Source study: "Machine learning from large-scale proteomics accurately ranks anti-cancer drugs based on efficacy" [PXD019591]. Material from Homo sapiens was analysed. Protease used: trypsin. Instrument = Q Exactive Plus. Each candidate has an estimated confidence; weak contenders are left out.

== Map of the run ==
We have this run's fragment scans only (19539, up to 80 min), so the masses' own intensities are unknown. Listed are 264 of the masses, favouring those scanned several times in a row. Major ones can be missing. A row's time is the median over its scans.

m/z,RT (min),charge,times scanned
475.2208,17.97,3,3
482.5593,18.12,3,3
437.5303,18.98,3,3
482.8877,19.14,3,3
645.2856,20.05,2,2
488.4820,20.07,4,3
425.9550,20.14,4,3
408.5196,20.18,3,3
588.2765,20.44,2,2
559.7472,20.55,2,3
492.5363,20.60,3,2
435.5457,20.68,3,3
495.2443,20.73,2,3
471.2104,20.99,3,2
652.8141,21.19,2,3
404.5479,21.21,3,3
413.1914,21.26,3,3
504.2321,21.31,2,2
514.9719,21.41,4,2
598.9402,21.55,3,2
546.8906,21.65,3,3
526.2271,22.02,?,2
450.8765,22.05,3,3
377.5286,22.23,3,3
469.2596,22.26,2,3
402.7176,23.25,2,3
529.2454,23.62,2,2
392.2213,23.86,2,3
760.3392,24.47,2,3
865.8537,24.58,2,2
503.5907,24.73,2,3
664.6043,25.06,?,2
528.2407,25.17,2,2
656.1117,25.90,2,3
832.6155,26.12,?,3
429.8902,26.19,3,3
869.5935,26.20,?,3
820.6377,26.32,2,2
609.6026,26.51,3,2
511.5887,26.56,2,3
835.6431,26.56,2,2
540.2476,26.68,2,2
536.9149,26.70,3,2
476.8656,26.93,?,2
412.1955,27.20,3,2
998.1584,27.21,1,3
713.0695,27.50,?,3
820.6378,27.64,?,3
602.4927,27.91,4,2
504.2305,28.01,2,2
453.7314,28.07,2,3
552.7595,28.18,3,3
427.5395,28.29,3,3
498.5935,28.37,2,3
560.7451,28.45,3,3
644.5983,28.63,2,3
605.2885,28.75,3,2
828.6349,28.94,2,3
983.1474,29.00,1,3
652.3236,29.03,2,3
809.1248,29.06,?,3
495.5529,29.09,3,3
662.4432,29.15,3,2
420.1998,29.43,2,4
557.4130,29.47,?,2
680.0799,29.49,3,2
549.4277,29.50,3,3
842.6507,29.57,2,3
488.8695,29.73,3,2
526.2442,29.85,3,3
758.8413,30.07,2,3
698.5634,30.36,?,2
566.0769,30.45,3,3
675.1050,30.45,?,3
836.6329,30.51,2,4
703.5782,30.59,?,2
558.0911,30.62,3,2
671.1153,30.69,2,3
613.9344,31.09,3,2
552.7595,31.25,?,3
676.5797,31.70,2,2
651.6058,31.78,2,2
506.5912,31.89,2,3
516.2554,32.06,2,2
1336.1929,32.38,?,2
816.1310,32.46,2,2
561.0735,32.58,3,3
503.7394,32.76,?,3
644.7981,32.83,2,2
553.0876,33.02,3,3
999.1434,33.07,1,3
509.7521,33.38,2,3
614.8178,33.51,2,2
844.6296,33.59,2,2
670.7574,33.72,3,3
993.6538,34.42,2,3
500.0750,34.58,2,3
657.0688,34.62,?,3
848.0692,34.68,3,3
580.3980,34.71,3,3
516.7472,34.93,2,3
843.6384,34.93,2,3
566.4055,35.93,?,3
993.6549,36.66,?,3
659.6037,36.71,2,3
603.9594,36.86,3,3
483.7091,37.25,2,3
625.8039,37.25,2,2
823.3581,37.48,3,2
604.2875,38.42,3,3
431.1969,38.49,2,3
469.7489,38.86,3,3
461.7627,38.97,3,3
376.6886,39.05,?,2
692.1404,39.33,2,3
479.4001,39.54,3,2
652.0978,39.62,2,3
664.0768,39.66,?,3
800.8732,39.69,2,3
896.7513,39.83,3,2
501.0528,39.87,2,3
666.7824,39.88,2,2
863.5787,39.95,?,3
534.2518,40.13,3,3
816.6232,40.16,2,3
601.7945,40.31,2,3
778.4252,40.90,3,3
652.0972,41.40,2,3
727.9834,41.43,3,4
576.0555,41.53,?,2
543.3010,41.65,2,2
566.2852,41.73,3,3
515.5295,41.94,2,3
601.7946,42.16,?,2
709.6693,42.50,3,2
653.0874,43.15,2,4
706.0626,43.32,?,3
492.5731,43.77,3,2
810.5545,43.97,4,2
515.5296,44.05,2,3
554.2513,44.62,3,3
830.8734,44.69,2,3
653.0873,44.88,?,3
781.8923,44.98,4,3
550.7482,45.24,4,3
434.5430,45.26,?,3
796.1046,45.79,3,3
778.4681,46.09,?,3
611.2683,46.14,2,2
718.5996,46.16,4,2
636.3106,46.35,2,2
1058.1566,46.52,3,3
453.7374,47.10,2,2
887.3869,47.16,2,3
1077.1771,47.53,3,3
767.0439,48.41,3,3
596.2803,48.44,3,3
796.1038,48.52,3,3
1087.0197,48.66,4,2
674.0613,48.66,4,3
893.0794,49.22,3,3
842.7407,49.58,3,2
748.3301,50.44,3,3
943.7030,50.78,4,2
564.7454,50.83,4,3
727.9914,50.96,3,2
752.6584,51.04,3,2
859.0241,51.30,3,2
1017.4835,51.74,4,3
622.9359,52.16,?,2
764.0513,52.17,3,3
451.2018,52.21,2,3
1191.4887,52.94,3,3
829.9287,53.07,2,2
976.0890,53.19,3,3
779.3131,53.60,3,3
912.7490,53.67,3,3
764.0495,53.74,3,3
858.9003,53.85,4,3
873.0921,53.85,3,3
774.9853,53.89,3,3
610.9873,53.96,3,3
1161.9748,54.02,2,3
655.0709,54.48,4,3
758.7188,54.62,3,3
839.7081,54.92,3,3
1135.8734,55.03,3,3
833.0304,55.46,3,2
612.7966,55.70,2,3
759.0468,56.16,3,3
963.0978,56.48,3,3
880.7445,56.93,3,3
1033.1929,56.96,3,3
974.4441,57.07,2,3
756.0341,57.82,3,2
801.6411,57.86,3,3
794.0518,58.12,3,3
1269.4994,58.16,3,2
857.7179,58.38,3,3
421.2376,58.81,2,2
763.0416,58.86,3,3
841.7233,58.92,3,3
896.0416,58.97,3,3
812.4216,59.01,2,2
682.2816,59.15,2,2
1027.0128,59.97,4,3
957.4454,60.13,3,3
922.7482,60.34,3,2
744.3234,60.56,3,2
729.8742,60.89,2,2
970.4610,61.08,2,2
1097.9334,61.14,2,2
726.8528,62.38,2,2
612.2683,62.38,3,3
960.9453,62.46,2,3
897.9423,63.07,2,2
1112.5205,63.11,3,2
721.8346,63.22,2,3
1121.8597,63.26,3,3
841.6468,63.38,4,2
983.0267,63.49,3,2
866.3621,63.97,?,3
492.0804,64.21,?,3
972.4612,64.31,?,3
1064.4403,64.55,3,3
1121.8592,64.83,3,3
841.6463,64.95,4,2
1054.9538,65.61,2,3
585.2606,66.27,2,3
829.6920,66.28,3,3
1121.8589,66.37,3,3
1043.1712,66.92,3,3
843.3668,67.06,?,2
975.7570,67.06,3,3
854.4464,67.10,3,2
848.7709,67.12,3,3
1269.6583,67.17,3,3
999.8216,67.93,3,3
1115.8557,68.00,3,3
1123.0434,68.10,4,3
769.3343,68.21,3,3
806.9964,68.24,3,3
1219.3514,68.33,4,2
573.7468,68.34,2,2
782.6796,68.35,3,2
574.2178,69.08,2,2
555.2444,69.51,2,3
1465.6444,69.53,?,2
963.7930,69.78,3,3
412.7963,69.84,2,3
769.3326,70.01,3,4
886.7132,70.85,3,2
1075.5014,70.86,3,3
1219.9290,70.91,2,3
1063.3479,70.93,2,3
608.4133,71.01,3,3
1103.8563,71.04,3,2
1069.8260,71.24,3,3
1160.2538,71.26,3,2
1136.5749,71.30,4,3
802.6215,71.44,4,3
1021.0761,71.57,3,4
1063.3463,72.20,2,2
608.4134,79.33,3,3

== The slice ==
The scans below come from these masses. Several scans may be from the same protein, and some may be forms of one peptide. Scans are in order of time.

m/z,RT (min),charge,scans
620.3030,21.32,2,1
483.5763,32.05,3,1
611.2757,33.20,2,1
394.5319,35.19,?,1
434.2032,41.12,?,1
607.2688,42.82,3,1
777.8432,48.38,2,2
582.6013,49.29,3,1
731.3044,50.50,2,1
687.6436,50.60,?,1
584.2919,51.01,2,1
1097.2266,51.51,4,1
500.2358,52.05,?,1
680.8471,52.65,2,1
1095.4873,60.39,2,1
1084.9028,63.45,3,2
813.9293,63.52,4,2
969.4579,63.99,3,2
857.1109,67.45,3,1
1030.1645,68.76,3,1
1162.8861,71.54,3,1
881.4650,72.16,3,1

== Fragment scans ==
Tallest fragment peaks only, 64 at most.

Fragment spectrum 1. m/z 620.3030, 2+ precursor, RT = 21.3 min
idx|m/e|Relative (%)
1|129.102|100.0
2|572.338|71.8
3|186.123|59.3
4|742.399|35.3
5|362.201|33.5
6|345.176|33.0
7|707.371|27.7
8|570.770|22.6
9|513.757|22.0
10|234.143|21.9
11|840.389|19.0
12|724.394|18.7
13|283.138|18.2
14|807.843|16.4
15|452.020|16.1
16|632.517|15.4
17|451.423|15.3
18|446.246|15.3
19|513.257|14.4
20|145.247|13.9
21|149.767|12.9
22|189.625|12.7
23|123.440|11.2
First choice: VDGKTS[Phospho]PIQSK
Assignment confidence: 95%
Marked peaks:
129.10  y(1)-H2O+
186.12  GK internal
234.14  y(2)+
345.18  y(3)-NH3+
362.20  y(3)+
513.26  y(9)++
570.77  y(10)++
572.34  y(5)+
742.40  y(7)-H3PO4+
840.39  y(7)+

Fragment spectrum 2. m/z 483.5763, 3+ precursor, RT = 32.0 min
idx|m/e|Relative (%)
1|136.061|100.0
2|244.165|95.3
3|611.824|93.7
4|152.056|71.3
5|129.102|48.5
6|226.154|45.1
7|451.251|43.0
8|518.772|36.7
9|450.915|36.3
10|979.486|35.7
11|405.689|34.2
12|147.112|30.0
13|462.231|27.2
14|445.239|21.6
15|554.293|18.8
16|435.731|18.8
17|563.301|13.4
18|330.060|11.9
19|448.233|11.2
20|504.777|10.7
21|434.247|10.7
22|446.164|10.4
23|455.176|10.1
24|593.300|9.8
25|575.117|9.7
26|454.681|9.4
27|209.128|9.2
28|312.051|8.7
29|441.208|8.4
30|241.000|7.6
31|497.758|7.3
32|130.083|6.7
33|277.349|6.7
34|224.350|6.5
First choice: KPS[Phospho]REDDLLAPK
Assignment confidence: 99%
Marked peaks:
129.10  y(1)-H2O+
147.11  y(1)+
209.13  b(2)-NH3+
226.15  b(2)+
244.17  y(2)+
405.69  b(7)-H3PO4++
446.16  b(7)-NH3++
450.92  p-H3PO4+++
451.25  p-H3PO4+++ M+1
454.68  b(7)++
462.23  b(8)-H3PO4++
518.77  b(9)-H3PO4++
554.29  b(10)-H3PO4++
563.30  y(10)-H3PO4++
611.82  y(11)-H3PO4++

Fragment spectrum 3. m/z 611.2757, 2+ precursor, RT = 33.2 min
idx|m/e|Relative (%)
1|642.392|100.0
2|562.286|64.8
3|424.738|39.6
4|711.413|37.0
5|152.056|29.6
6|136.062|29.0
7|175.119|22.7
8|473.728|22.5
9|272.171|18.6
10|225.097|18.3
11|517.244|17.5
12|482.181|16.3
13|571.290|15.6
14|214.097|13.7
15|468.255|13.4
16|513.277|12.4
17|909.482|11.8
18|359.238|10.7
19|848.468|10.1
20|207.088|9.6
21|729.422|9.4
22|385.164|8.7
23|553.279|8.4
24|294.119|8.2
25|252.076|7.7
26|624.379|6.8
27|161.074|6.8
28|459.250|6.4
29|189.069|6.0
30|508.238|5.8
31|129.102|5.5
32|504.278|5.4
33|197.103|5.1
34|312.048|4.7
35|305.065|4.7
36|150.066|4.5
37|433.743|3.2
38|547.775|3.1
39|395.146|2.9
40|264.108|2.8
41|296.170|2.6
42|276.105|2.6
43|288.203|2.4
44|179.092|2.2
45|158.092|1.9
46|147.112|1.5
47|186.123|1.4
First choice: GMSHS[Phospho]PSVALR
Assignment confidence: 99%
Marked peaks:
158.09  y(1)-NH3+
161.07  a(2)+
175.12  y(1)+
189.07  b(2)+
197.10  SH-CO internal
207.09  SH-H2O internal
225.10  SH internal
288.20  y(2)+
305.07  HS[Phospho] internal
359.24  y(3)+
395.15  b(4)-H2O+
424.74  y(8)-H3PO4++
468.26  y(9)-H3PO4++
473.73  y(8)++
482.18  b(5)-H3PO4+
508.24  y(9)-H2O++
517.24  y(9)++
562.29  p-H3PO4++
624.38  y(6)-H2O+
642.39  y(6)+
711.41  y(7)-H3PO4+
848.47  y(8)-H3PO4+

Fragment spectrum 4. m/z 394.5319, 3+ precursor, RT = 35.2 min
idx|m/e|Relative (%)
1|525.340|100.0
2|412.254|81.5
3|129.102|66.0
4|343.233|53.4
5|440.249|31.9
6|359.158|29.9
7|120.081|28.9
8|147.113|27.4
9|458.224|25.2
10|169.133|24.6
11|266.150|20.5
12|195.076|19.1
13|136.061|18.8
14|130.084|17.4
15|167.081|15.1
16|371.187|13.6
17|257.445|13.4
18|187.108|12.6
First choice: DKDVTLS[Phospho]PVK
Assignment confidence: 98%
Marked peaks:
129.10  y(1)-H2O+
130.08  y(1)-NH3+
147.11  y(1)+
343.23  y(3)+
359.16  b(3)+
371.19  b(7)-H3PO4++
412.25  y(4)-H3PO4+
458.22  b(4)+
525.34  y(5)-H3PO4+

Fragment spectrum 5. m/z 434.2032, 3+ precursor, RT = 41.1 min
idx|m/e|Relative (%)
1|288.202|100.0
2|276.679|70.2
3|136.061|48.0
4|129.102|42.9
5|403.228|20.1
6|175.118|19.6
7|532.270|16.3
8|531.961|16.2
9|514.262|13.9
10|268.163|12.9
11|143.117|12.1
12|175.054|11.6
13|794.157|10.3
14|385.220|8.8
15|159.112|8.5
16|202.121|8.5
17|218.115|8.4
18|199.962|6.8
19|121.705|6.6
First choice: KLSC[Carbamidomethyl]S[Phospho]LEDLR
Assignment confidence: 55%
Competing matches: KLS[Phospho]C[Carbamidomethyl]SLEDLR [30%]
Marked peaks for the first candidate:
175.12  y(1)+
288.20  y(2)+
385.22  y(3)-H2O+
403.23  y(3)+
514.26  y(4)-H2O+
532.27  y(4)+

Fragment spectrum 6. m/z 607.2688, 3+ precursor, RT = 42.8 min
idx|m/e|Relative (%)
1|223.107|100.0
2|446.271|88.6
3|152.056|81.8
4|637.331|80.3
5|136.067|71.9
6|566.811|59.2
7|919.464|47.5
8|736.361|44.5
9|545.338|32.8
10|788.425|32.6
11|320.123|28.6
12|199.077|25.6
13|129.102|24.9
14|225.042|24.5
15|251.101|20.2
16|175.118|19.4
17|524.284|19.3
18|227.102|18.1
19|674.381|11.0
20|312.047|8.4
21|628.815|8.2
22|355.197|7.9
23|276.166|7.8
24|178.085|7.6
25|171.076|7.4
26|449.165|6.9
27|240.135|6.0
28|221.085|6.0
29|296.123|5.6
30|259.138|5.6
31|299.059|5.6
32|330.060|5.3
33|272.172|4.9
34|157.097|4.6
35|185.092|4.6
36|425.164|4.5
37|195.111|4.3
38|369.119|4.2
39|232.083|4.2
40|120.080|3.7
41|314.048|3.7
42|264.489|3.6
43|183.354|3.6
First choice: SYS[Phospho]EPEKMNEVGLTR
Assignment confidence: 99%
Marked peaks:
129.10  VG-CO internal
157.10  VG internal
175.12  y(1)+
223.11  a(2)+
227.10  EP internal
251.10  b(2)+
259.14  y(2)-NH3+
276.17  y(2)+
320.12  b(3)-H3PO4+
355.20  PEK internal
446.27  y(4)+
449.17  b(4)-H3PO4+
524.28  y(9)++
545.34  y(5)+
628.82  y(11)-NH3++
637.33  y(11)++
674.38  y(6)+
736.36  y(13)-H3PO4++
788.43  y(7)+
919.46  y(8)+

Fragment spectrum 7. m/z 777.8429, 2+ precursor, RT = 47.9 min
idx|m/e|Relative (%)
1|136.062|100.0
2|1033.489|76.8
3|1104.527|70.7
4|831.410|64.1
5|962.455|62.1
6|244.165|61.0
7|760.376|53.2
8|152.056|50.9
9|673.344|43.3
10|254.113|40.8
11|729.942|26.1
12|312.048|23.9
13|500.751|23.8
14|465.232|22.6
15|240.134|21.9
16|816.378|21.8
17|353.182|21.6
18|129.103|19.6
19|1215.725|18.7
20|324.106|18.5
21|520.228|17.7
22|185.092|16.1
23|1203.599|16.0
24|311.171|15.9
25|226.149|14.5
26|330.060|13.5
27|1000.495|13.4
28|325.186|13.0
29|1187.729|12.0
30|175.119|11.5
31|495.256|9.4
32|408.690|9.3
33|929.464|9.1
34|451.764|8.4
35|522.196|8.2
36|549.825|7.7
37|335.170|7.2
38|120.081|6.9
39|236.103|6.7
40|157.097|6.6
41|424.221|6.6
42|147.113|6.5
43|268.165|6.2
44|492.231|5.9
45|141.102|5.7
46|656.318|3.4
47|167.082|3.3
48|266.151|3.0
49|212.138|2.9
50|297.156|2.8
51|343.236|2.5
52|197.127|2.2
First choice: SPS[Phospho]VAAMASPQLC[Carbamidomethyl]R
Assignment confidence: 60%
Competing matches: S[Phospho]PSVAAMASPQLC[Carbamidomethyl]R [40%]
Marked peaks for the first candidate:
157.10  a(2)+
167.08  b(2)-H2O+
175.12  y(1)+
185.09  b(2)+
254.11  b(3)-H3PO4+
353.18  b(4)-H3PO4+
424.22  b(5)-H3PO4+
495.26  b(6)-H3PO4+
522.20  b(5)+
656.32  y(5)-NH3+
673.34  y(5)+
760.38  y(6)+
831.41  y(7)+
962.46  y(8)+
1033.49  y(9)+
1104.53  y(10)+
1203.60  y(11)+

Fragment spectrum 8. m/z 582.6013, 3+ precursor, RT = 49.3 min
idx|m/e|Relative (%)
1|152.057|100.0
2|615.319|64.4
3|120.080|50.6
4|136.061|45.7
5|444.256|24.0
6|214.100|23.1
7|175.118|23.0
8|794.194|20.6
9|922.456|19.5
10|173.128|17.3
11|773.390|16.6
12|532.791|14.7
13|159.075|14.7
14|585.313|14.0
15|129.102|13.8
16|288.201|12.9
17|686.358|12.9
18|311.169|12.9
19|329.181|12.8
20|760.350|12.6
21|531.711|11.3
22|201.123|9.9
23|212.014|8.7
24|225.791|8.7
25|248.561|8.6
First choice: AGSLQLSSMSAGNSS[Phospho]LR
Assignment confidence: 60%
Competing matches: AGSLQLSSMSAGNS[Phospho]SLR [30%]
Marked peaks for the first candidate:
175.12  y(1)+
288.20  y(2)+
311.17  b(4)-H2O+
329.18  b(4)+
444.26  y(4)-H3PO4+
615.32  y(6)-H3PO4+
686.36  y(7)-H3PO4+
773.39  y(8)-H3PO4+

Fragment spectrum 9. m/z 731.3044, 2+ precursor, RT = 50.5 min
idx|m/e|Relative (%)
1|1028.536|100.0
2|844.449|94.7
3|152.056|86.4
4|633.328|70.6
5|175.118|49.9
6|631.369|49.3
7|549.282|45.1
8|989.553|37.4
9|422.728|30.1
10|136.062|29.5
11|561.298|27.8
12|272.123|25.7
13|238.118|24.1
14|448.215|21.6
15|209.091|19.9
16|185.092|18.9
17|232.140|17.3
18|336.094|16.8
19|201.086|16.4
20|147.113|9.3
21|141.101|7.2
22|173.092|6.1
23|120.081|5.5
First choice: S[Phospho]VS[Phospho]PSPSVLSEGR
Assignment confidence: 99%
Marked peaks:
175.12  y(1)+
185.09  PS internal
232.14  y(2)+
272.12  SPS internal
336.09  b(3)-H3PO4+
422.73  y(8)++
448.22  y(4)+
549.28  y(11)-H3PO4++
561.30  y(5)+
844.45  y(8)+
1028.54  y(10)+

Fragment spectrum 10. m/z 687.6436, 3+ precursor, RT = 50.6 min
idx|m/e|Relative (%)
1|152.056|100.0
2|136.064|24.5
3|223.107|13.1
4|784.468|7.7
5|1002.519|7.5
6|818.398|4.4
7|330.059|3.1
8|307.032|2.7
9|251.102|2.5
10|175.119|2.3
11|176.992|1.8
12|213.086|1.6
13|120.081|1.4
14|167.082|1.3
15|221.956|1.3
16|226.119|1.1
First choice: SYSS[Phospho]PDITQAIQEEEKR
Assignment confidence: 65%
Competing matches: SYS[Phospho]SPDITQAIQEEEKR [20%]; SYSSPDIT[Phospho]QAIQEEEKR [5%]
Marked peaks for the first candidate:
175.12  y(1)+
223.11  a(2)+
251.10  b(2)+
818.40  y(6)+
1002.52  y(8)+

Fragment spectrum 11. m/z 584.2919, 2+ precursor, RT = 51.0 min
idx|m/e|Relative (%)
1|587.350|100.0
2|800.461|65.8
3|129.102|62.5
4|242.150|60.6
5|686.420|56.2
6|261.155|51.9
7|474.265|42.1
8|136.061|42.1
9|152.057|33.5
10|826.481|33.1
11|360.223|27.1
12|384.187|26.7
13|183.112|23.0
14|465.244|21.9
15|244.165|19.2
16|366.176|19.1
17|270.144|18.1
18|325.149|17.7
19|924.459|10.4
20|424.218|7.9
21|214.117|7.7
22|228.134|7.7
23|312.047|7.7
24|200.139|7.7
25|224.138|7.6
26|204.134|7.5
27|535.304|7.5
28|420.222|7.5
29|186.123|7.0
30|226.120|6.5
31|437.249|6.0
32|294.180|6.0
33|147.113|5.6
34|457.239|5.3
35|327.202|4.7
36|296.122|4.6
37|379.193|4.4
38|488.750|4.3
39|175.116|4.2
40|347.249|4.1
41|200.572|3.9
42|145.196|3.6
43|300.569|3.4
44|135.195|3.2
First choice: SS[Phospho]LNVLNVGGK
Assignment confidence: 65%
Competing matches: S[Phospho]SLNVLNVGGK [35%]
Marked peaks for the first candidate:
129.10  y(1)-H2O+
147.11  y(1)+
186.12  y(2)-H2O+
200.14  LN-CO internal
204.13  y(2)+
214.12  NV internal
228.13  LN internal
261.16  y(3)+
270.14  b(3)-H3PO4+
294.18  y(6)++
327.20  LNV internal
360.22  y(4)+
384.19  b(4)-H3PO4+
457.24  y(5)-NH3+
474.27  y(5)+
535.30  p-H3PO4++
587.35  y(6)+
686.42  y(7)+
800.46  y(8)+

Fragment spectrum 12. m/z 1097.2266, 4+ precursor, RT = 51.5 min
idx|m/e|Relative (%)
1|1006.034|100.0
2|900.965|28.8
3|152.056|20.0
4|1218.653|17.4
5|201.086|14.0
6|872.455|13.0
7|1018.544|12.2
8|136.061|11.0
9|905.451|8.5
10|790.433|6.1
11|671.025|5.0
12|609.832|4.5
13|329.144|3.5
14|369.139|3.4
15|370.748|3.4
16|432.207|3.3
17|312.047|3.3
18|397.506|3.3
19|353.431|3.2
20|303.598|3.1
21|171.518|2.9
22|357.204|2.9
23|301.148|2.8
First choice: GAAEEEQQDS[Phospho]GS[Phospho]EPRGDEDDIPLGPQSNVSLLDQHQHLK
Assignment confidence: 60%
Marked peaks:
201.09  AE internal
301.15  a(4)+
329.14  b(4)+
609.83  y(10)++
671.03  y(18)+++
790.43  y(6)+
872.46  y(15)++
900.97  y(16)++
905.45  y(7)+
1006.03  y(18)++
1018.54  y(8)+
1218.65  y(10)+

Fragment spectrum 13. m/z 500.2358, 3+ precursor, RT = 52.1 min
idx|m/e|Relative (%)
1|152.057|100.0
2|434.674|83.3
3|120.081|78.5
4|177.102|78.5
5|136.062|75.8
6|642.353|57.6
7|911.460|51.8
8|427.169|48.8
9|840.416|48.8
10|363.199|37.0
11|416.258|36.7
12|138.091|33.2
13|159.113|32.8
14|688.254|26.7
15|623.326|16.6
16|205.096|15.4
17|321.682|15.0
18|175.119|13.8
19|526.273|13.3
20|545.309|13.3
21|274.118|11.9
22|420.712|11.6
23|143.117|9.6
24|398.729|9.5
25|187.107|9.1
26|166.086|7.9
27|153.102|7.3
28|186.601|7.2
First choice: GFSVVADT[Phospho]PELQR
Assignment confidence: 99%
Marked peaks:
120.08  imm F
159.11  SV-CO internal
175.12  y(1)+
177.10  a(2)+
187.11  SV internal
205.10  b(2)+
274.12  b(3)-H2O+
321.68  y(5)++
363.20  y(6)-H3PO4++
416.26  y(3)+
420.71  y(7)-H3PO4++
545.31  y(4)+
642.35  y(5)+
840.42  y(7)-H3PO4+
911.46  y(8)-H3PO4+

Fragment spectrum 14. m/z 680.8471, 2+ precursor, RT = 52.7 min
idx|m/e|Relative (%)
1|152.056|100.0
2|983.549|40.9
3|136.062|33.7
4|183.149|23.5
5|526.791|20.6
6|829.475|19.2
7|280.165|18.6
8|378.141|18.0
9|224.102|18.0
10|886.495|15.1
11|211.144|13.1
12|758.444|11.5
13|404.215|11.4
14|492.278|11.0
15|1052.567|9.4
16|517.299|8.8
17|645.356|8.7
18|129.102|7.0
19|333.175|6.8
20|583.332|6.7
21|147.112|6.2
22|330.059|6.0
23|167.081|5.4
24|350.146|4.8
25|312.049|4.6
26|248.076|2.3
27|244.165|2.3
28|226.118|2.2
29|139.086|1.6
First choice: PLS[Phospho]PGALQLAGEK
Assignment confidence: 99%
Marked peaks:
129.10  y(1)-H2O+
147.11  y(1)+
183.15  a(2)+
211.14  b(2)+
226.12  PGA internal
280.17  b(3)-H3PO4+
333.18  y(3)+
350.15  a(3)+
378.14  b(3)+
404.22  y(4)+
492.28  y(10)++
517.30  y(5)+
526.79  y(11)-H3PO4++
583.33  y(12)-H3PO4++
645.36  y(6)+
758.44  y(7)+
829.48  y(8)+
886.50  y(9)+
983.55  y(10)+
1052.57  y(11)-H3PO4+

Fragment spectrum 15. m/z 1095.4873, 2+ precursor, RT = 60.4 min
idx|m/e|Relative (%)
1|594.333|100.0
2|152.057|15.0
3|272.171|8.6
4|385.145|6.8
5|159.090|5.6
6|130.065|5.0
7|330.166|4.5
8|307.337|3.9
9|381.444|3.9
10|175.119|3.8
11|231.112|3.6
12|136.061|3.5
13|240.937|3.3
First choice: EWSLESS[Phospho]PAQNWTPPQPR
Assignment confidence: 25%
Competing matches: EWSLESSPAQNWT[Phospho]PPQPR [25%]; EWSLES[Phospho]SPAQNWTPPQPR [5%]
Marked peaks for the first candidate:
159.09  imm W
175.12  y(1)+
272.17  y(2)+
330.17  SLE internal
385.15  b(3)-H2O+
594.33  y(5)+

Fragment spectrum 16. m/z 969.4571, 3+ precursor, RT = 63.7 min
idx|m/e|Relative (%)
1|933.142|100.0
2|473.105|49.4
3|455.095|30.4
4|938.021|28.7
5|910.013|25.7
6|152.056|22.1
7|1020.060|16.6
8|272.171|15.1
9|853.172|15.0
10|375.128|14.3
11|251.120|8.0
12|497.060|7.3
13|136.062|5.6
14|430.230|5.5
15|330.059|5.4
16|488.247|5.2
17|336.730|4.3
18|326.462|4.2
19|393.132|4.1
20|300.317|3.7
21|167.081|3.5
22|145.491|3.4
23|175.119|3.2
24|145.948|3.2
First choice: none found

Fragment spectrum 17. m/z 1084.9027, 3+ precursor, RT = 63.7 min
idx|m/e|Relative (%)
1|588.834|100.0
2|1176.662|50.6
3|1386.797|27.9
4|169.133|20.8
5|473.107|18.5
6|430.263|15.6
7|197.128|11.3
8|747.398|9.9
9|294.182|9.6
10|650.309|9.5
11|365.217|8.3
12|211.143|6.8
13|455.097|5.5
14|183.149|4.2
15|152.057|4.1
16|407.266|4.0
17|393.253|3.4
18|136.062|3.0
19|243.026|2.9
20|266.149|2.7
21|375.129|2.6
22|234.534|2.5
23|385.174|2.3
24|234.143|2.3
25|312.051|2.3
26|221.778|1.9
First choice: PADTPPAPS[Phospho]PPPTPAPVPVPLPPSTPAPVPVSK
Assignment confidence: 45%
Competing matches: PADTPPAPSPPPT[Phospho]PAPVPVPLPPSTPAPVPVSK [15%]
Marked peaks for the first candidate:
169.13  PV-CO internal
183.15  PL-CO internal
197.13  PV internal
211.14  PL internal
234.14  y(2)+
266.15  PPA internal
294.18  PVP internal
365.22  PAPV internal
385.17  b(4)+
407.27  PVPL internal
430.26  y(4)+
588.83  y(12)++
650.31  b(7)+
1176.66  y(12)+
1386.80  y(14)+

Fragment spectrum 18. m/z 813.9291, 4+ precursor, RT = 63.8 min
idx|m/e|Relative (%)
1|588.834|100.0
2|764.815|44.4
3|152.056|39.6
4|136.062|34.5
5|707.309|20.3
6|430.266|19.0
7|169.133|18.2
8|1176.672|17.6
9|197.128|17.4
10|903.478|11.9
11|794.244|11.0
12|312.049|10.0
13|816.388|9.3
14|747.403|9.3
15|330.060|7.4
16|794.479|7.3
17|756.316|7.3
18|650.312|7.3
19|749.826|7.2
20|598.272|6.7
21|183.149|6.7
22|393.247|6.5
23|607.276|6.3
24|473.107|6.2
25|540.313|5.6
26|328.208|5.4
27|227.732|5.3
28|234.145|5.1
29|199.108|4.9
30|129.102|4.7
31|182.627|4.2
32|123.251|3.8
First choice: PADTPPAPS[Phospho]PPPTPAPVPVPLPPSTPAPVPVSK
Assignment confidence: 45%
Competing matches: PADT[Phospho]PPAPSPPPTPAPVPVPLPPSTPAPVPVSK [10%]; PADTPPAPSPPPT[Phospho]PAPVPVPLPPSTPAPVPVSK [5%]
Marked peaks for the first candidate:
129.10  y(1)-H2O+
234.15  y(2)+
393.25  PVPV internal
430.27  y(4)+
540.31  y(11)++
588.83  y(12)++
650.31  b(7)+
794.48  y(8)+
816.39  b(9)-H3PO4+
1176.67  y(12)+

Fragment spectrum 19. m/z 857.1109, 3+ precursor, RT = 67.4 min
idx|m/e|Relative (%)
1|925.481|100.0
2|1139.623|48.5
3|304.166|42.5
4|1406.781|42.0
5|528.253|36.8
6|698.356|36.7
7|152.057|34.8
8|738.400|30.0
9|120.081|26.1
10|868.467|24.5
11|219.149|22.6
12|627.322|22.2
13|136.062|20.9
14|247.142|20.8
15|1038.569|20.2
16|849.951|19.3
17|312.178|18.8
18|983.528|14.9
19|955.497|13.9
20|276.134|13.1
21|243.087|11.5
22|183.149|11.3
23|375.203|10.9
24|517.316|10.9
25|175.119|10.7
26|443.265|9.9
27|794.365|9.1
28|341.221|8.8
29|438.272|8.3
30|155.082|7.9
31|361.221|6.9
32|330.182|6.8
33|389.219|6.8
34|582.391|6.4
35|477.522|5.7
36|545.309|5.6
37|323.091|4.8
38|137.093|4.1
First choice: VFGALGPIGPSS[Phospho]PGLTLGGLAVSEHR
Assignment confidence: 98%
Marked peaks:
120.08  imm F
155.08  GP internal
175.12  y(1)+
219.15  a(2)+
247.14  b(2)+
276.13  FGA internal
304.17  b(3)+
312.18  y(2)+
341.22  LGGL internal
375.20  b(4)+
389.22  FGAL internal
517.32  a(6)+
528.25  y(4)+
545.31  b(6)+
627.32  y(5)+
698.36  y(6)+
738.40  y(15)-H3PO4++
868.47  y(8)+
925.48  y(9)+
1038.57  y(10)+
1139.62  y(11)+
1406.78  y(14)+

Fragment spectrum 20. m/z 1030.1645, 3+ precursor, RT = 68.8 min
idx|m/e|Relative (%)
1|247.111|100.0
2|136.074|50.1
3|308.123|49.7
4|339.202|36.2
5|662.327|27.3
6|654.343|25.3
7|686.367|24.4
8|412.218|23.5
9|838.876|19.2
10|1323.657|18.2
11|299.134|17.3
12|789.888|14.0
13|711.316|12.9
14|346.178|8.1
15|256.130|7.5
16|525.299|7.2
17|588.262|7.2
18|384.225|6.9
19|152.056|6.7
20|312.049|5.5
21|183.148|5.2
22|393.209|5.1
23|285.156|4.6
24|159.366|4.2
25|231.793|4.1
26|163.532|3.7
First choice: SGYIPSNILEPLQPGTPGTQGQS[Phospho]PSRVPM
Assignment confidence: 60%
Marked peaks:
136.07  imm Y
247.11  y(2)+
256.13  PGT internal
299.13  PSN internal
308.12  b(3)+
339.20  PLQ internal
346.18  y(3)+
412.22  IPSN internal
525.30  PSNIL internal
654.34  PSNILE internal
662.33  y(13)-H3PO4++
686.37  y(6)+
711.32  y(13)++
789.89  y(16)-H3PO4++
838.88  y(16)++
1323.66  y(13)-H3PO4+

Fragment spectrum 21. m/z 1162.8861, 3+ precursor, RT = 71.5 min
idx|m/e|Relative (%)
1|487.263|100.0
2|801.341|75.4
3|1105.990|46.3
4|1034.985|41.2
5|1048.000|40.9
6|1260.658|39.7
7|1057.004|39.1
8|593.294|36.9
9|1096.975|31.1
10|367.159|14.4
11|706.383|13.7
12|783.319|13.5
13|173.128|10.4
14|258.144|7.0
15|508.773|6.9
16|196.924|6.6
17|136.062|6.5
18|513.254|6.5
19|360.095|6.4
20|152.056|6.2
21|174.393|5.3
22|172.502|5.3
First choice: SLGSVS[Phospho]PSSSGFSSPHSGSTISIPFPNVLPDFSK
Assignment confidence: 15%
Competing matches: SLGSVSPSSSGFSS[Phospho]PHSGSTISIPFPNVLPDFSK [15%]
Marked peaks for the first candidate:
173.13  a(2)+
258.14  b(3)+
508.77  y(9)++
593.29  y(5)+
706.38  y(6)+
1260.66  y(11)+

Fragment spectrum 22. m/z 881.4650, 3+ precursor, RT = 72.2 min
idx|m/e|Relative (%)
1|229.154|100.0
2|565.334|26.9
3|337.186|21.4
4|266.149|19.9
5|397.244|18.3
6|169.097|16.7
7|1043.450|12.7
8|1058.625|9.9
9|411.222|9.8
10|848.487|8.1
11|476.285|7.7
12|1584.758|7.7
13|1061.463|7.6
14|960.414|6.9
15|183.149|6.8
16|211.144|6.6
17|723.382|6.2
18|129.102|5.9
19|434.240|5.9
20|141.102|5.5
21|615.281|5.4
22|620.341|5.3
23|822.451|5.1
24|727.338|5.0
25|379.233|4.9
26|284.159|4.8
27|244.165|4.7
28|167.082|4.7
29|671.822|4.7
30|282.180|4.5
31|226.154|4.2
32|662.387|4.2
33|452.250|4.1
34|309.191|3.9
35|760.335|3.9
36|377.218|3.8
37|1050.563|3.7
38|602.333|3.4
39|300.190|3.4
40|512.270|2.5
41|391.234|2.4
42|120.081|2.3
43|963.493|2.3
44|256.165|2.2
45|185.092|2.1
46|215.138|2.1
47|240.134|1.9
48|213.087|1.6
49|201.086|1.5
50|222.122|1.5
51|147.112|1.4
First choice: KPS[Phospho]PAQAAETPALELPLPSVPAPAPL
Assignment confidence: 90%
Marked peaks:
141.10  PA-CO internal
167.08  PS-H2O internal
169.10  PA internal
185.09  PS internal
201.09  AE internal
211.14  y(2)-H2O+
226.15  b(2)+
229.15  y(2)+
240.13  APA internal
266.15  PAP internal
282.18  y(3)-H2O+
284.16  PSV internal
300.19  y(3)+
337.19  PAPA internal
379.23  y(4)-H2O+
397.24  y(4)+
411.22  PALE internal
434.24  PAPAP internal
452.25  PSVPA internal
565.33  y(6)+
615.28  b(12)++
671.82  b(13)++
727.34  b(14)-H2O++
760.34  b(7)+
848.49  y(9)+
960.41  b(9)+
963.49  b(10)-H3PO4+
1043.45  b(10)-H2O+
1058.63  y(11)+
1061.46  b(10)+
1584.76  b(15)+

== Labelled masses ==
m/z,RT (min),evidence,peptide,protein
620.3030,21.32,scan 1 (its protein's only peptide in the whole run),VDGKTS[Phospho]PIQSK,GAS2 (rests on one peptide)
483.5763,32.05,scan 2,KPS[Phospho]REDDLLAPK,MLXIPL
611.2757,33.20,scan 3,GMSHS[Phospho]PSVALR,PROX1
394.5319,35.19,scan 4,DKDVTLS[Phospho]PVK,BOD1L1
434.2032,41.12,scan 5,KLSC[Carbamidomethyl]S[Phospho]LEDLR (site uncertain),PPFIBP2
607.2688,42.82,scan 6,SYS[Phospho]EPEKMNEVGLTR,SHROOM2
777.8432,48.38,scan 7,SPS[Phospho]VAAMASPQLC[Carbamidomethyl]R (site uncertain),MPST
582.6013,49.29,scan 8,AGSLQLSSMSAGNSS[Phospho]LR (site uncertain),COBLL1
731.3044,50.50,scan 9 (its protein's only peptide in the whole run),S[Phospho]VS[Phospho]PSPSVLSEGR,CADPS2 (rests on one peptide)
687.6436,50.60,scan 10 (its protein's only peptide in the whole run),SYSS[Phospho]PDITQAIQEEEKR (site uncertain),USP8 (rests on one peptide)
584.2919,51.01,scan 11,SS[Phospho]LNVLNVGGK (site uncertain),KLC1 (or a close relative)
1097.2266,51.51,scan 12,GAAEEEQQDS[Phospho]GS[Phospho]EPRGDEDDIPLGPQSNVSLLDQHQHLK (uncertain),"DDX41, if the peptide is right"
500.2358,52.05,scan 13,GFSVVADT[Phospho]PELQR,LASP1
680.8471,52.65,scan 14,PLS[Phospho]PGALQLAGEK,DOT1L
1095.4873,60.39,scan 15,EWSLESS[Phospho]PAQNWTPPQPR (only a guess),"ARFGAP1, if the peptide is right"
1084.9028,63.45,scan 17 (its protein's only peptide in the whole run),PADTPPAPS[Phospho]PPPTPAPVPVPLPPSTPAPVPVSK (only a guess),"EPS8, if the peptide is right (rests on one peptide)"
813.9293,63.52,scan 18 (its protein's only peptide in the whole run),PADTPPAPS[Phospho]PPPTPAPVPVPLPPSTPAPVPVSK (only a guess),"EPS8, if the peptide is right (rests on one peptide)"
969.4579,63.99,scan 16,unknown,-
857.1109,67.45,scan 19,VFGALGPIGPSS[Phospho]PGLTLGGLAVSEHR,PTOV1
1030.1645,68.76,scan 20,SGYIPSNILEPLQPGTPGTQGQS[Phospho]PSRVPM (uncertain),"EPS8L3, if the peptide is right"
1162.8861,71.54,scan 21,SLGSVS[Phospho]PSSSGFSSPHSGSTISIPFPNVLPDFSK (only a guess),"TNS3, if the peptide is right"
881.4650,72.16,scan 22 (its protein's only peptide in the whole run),KPS[Phospho]PAQAAETPALELPLPSVPAPAPL,NELFB (rests on one peptide)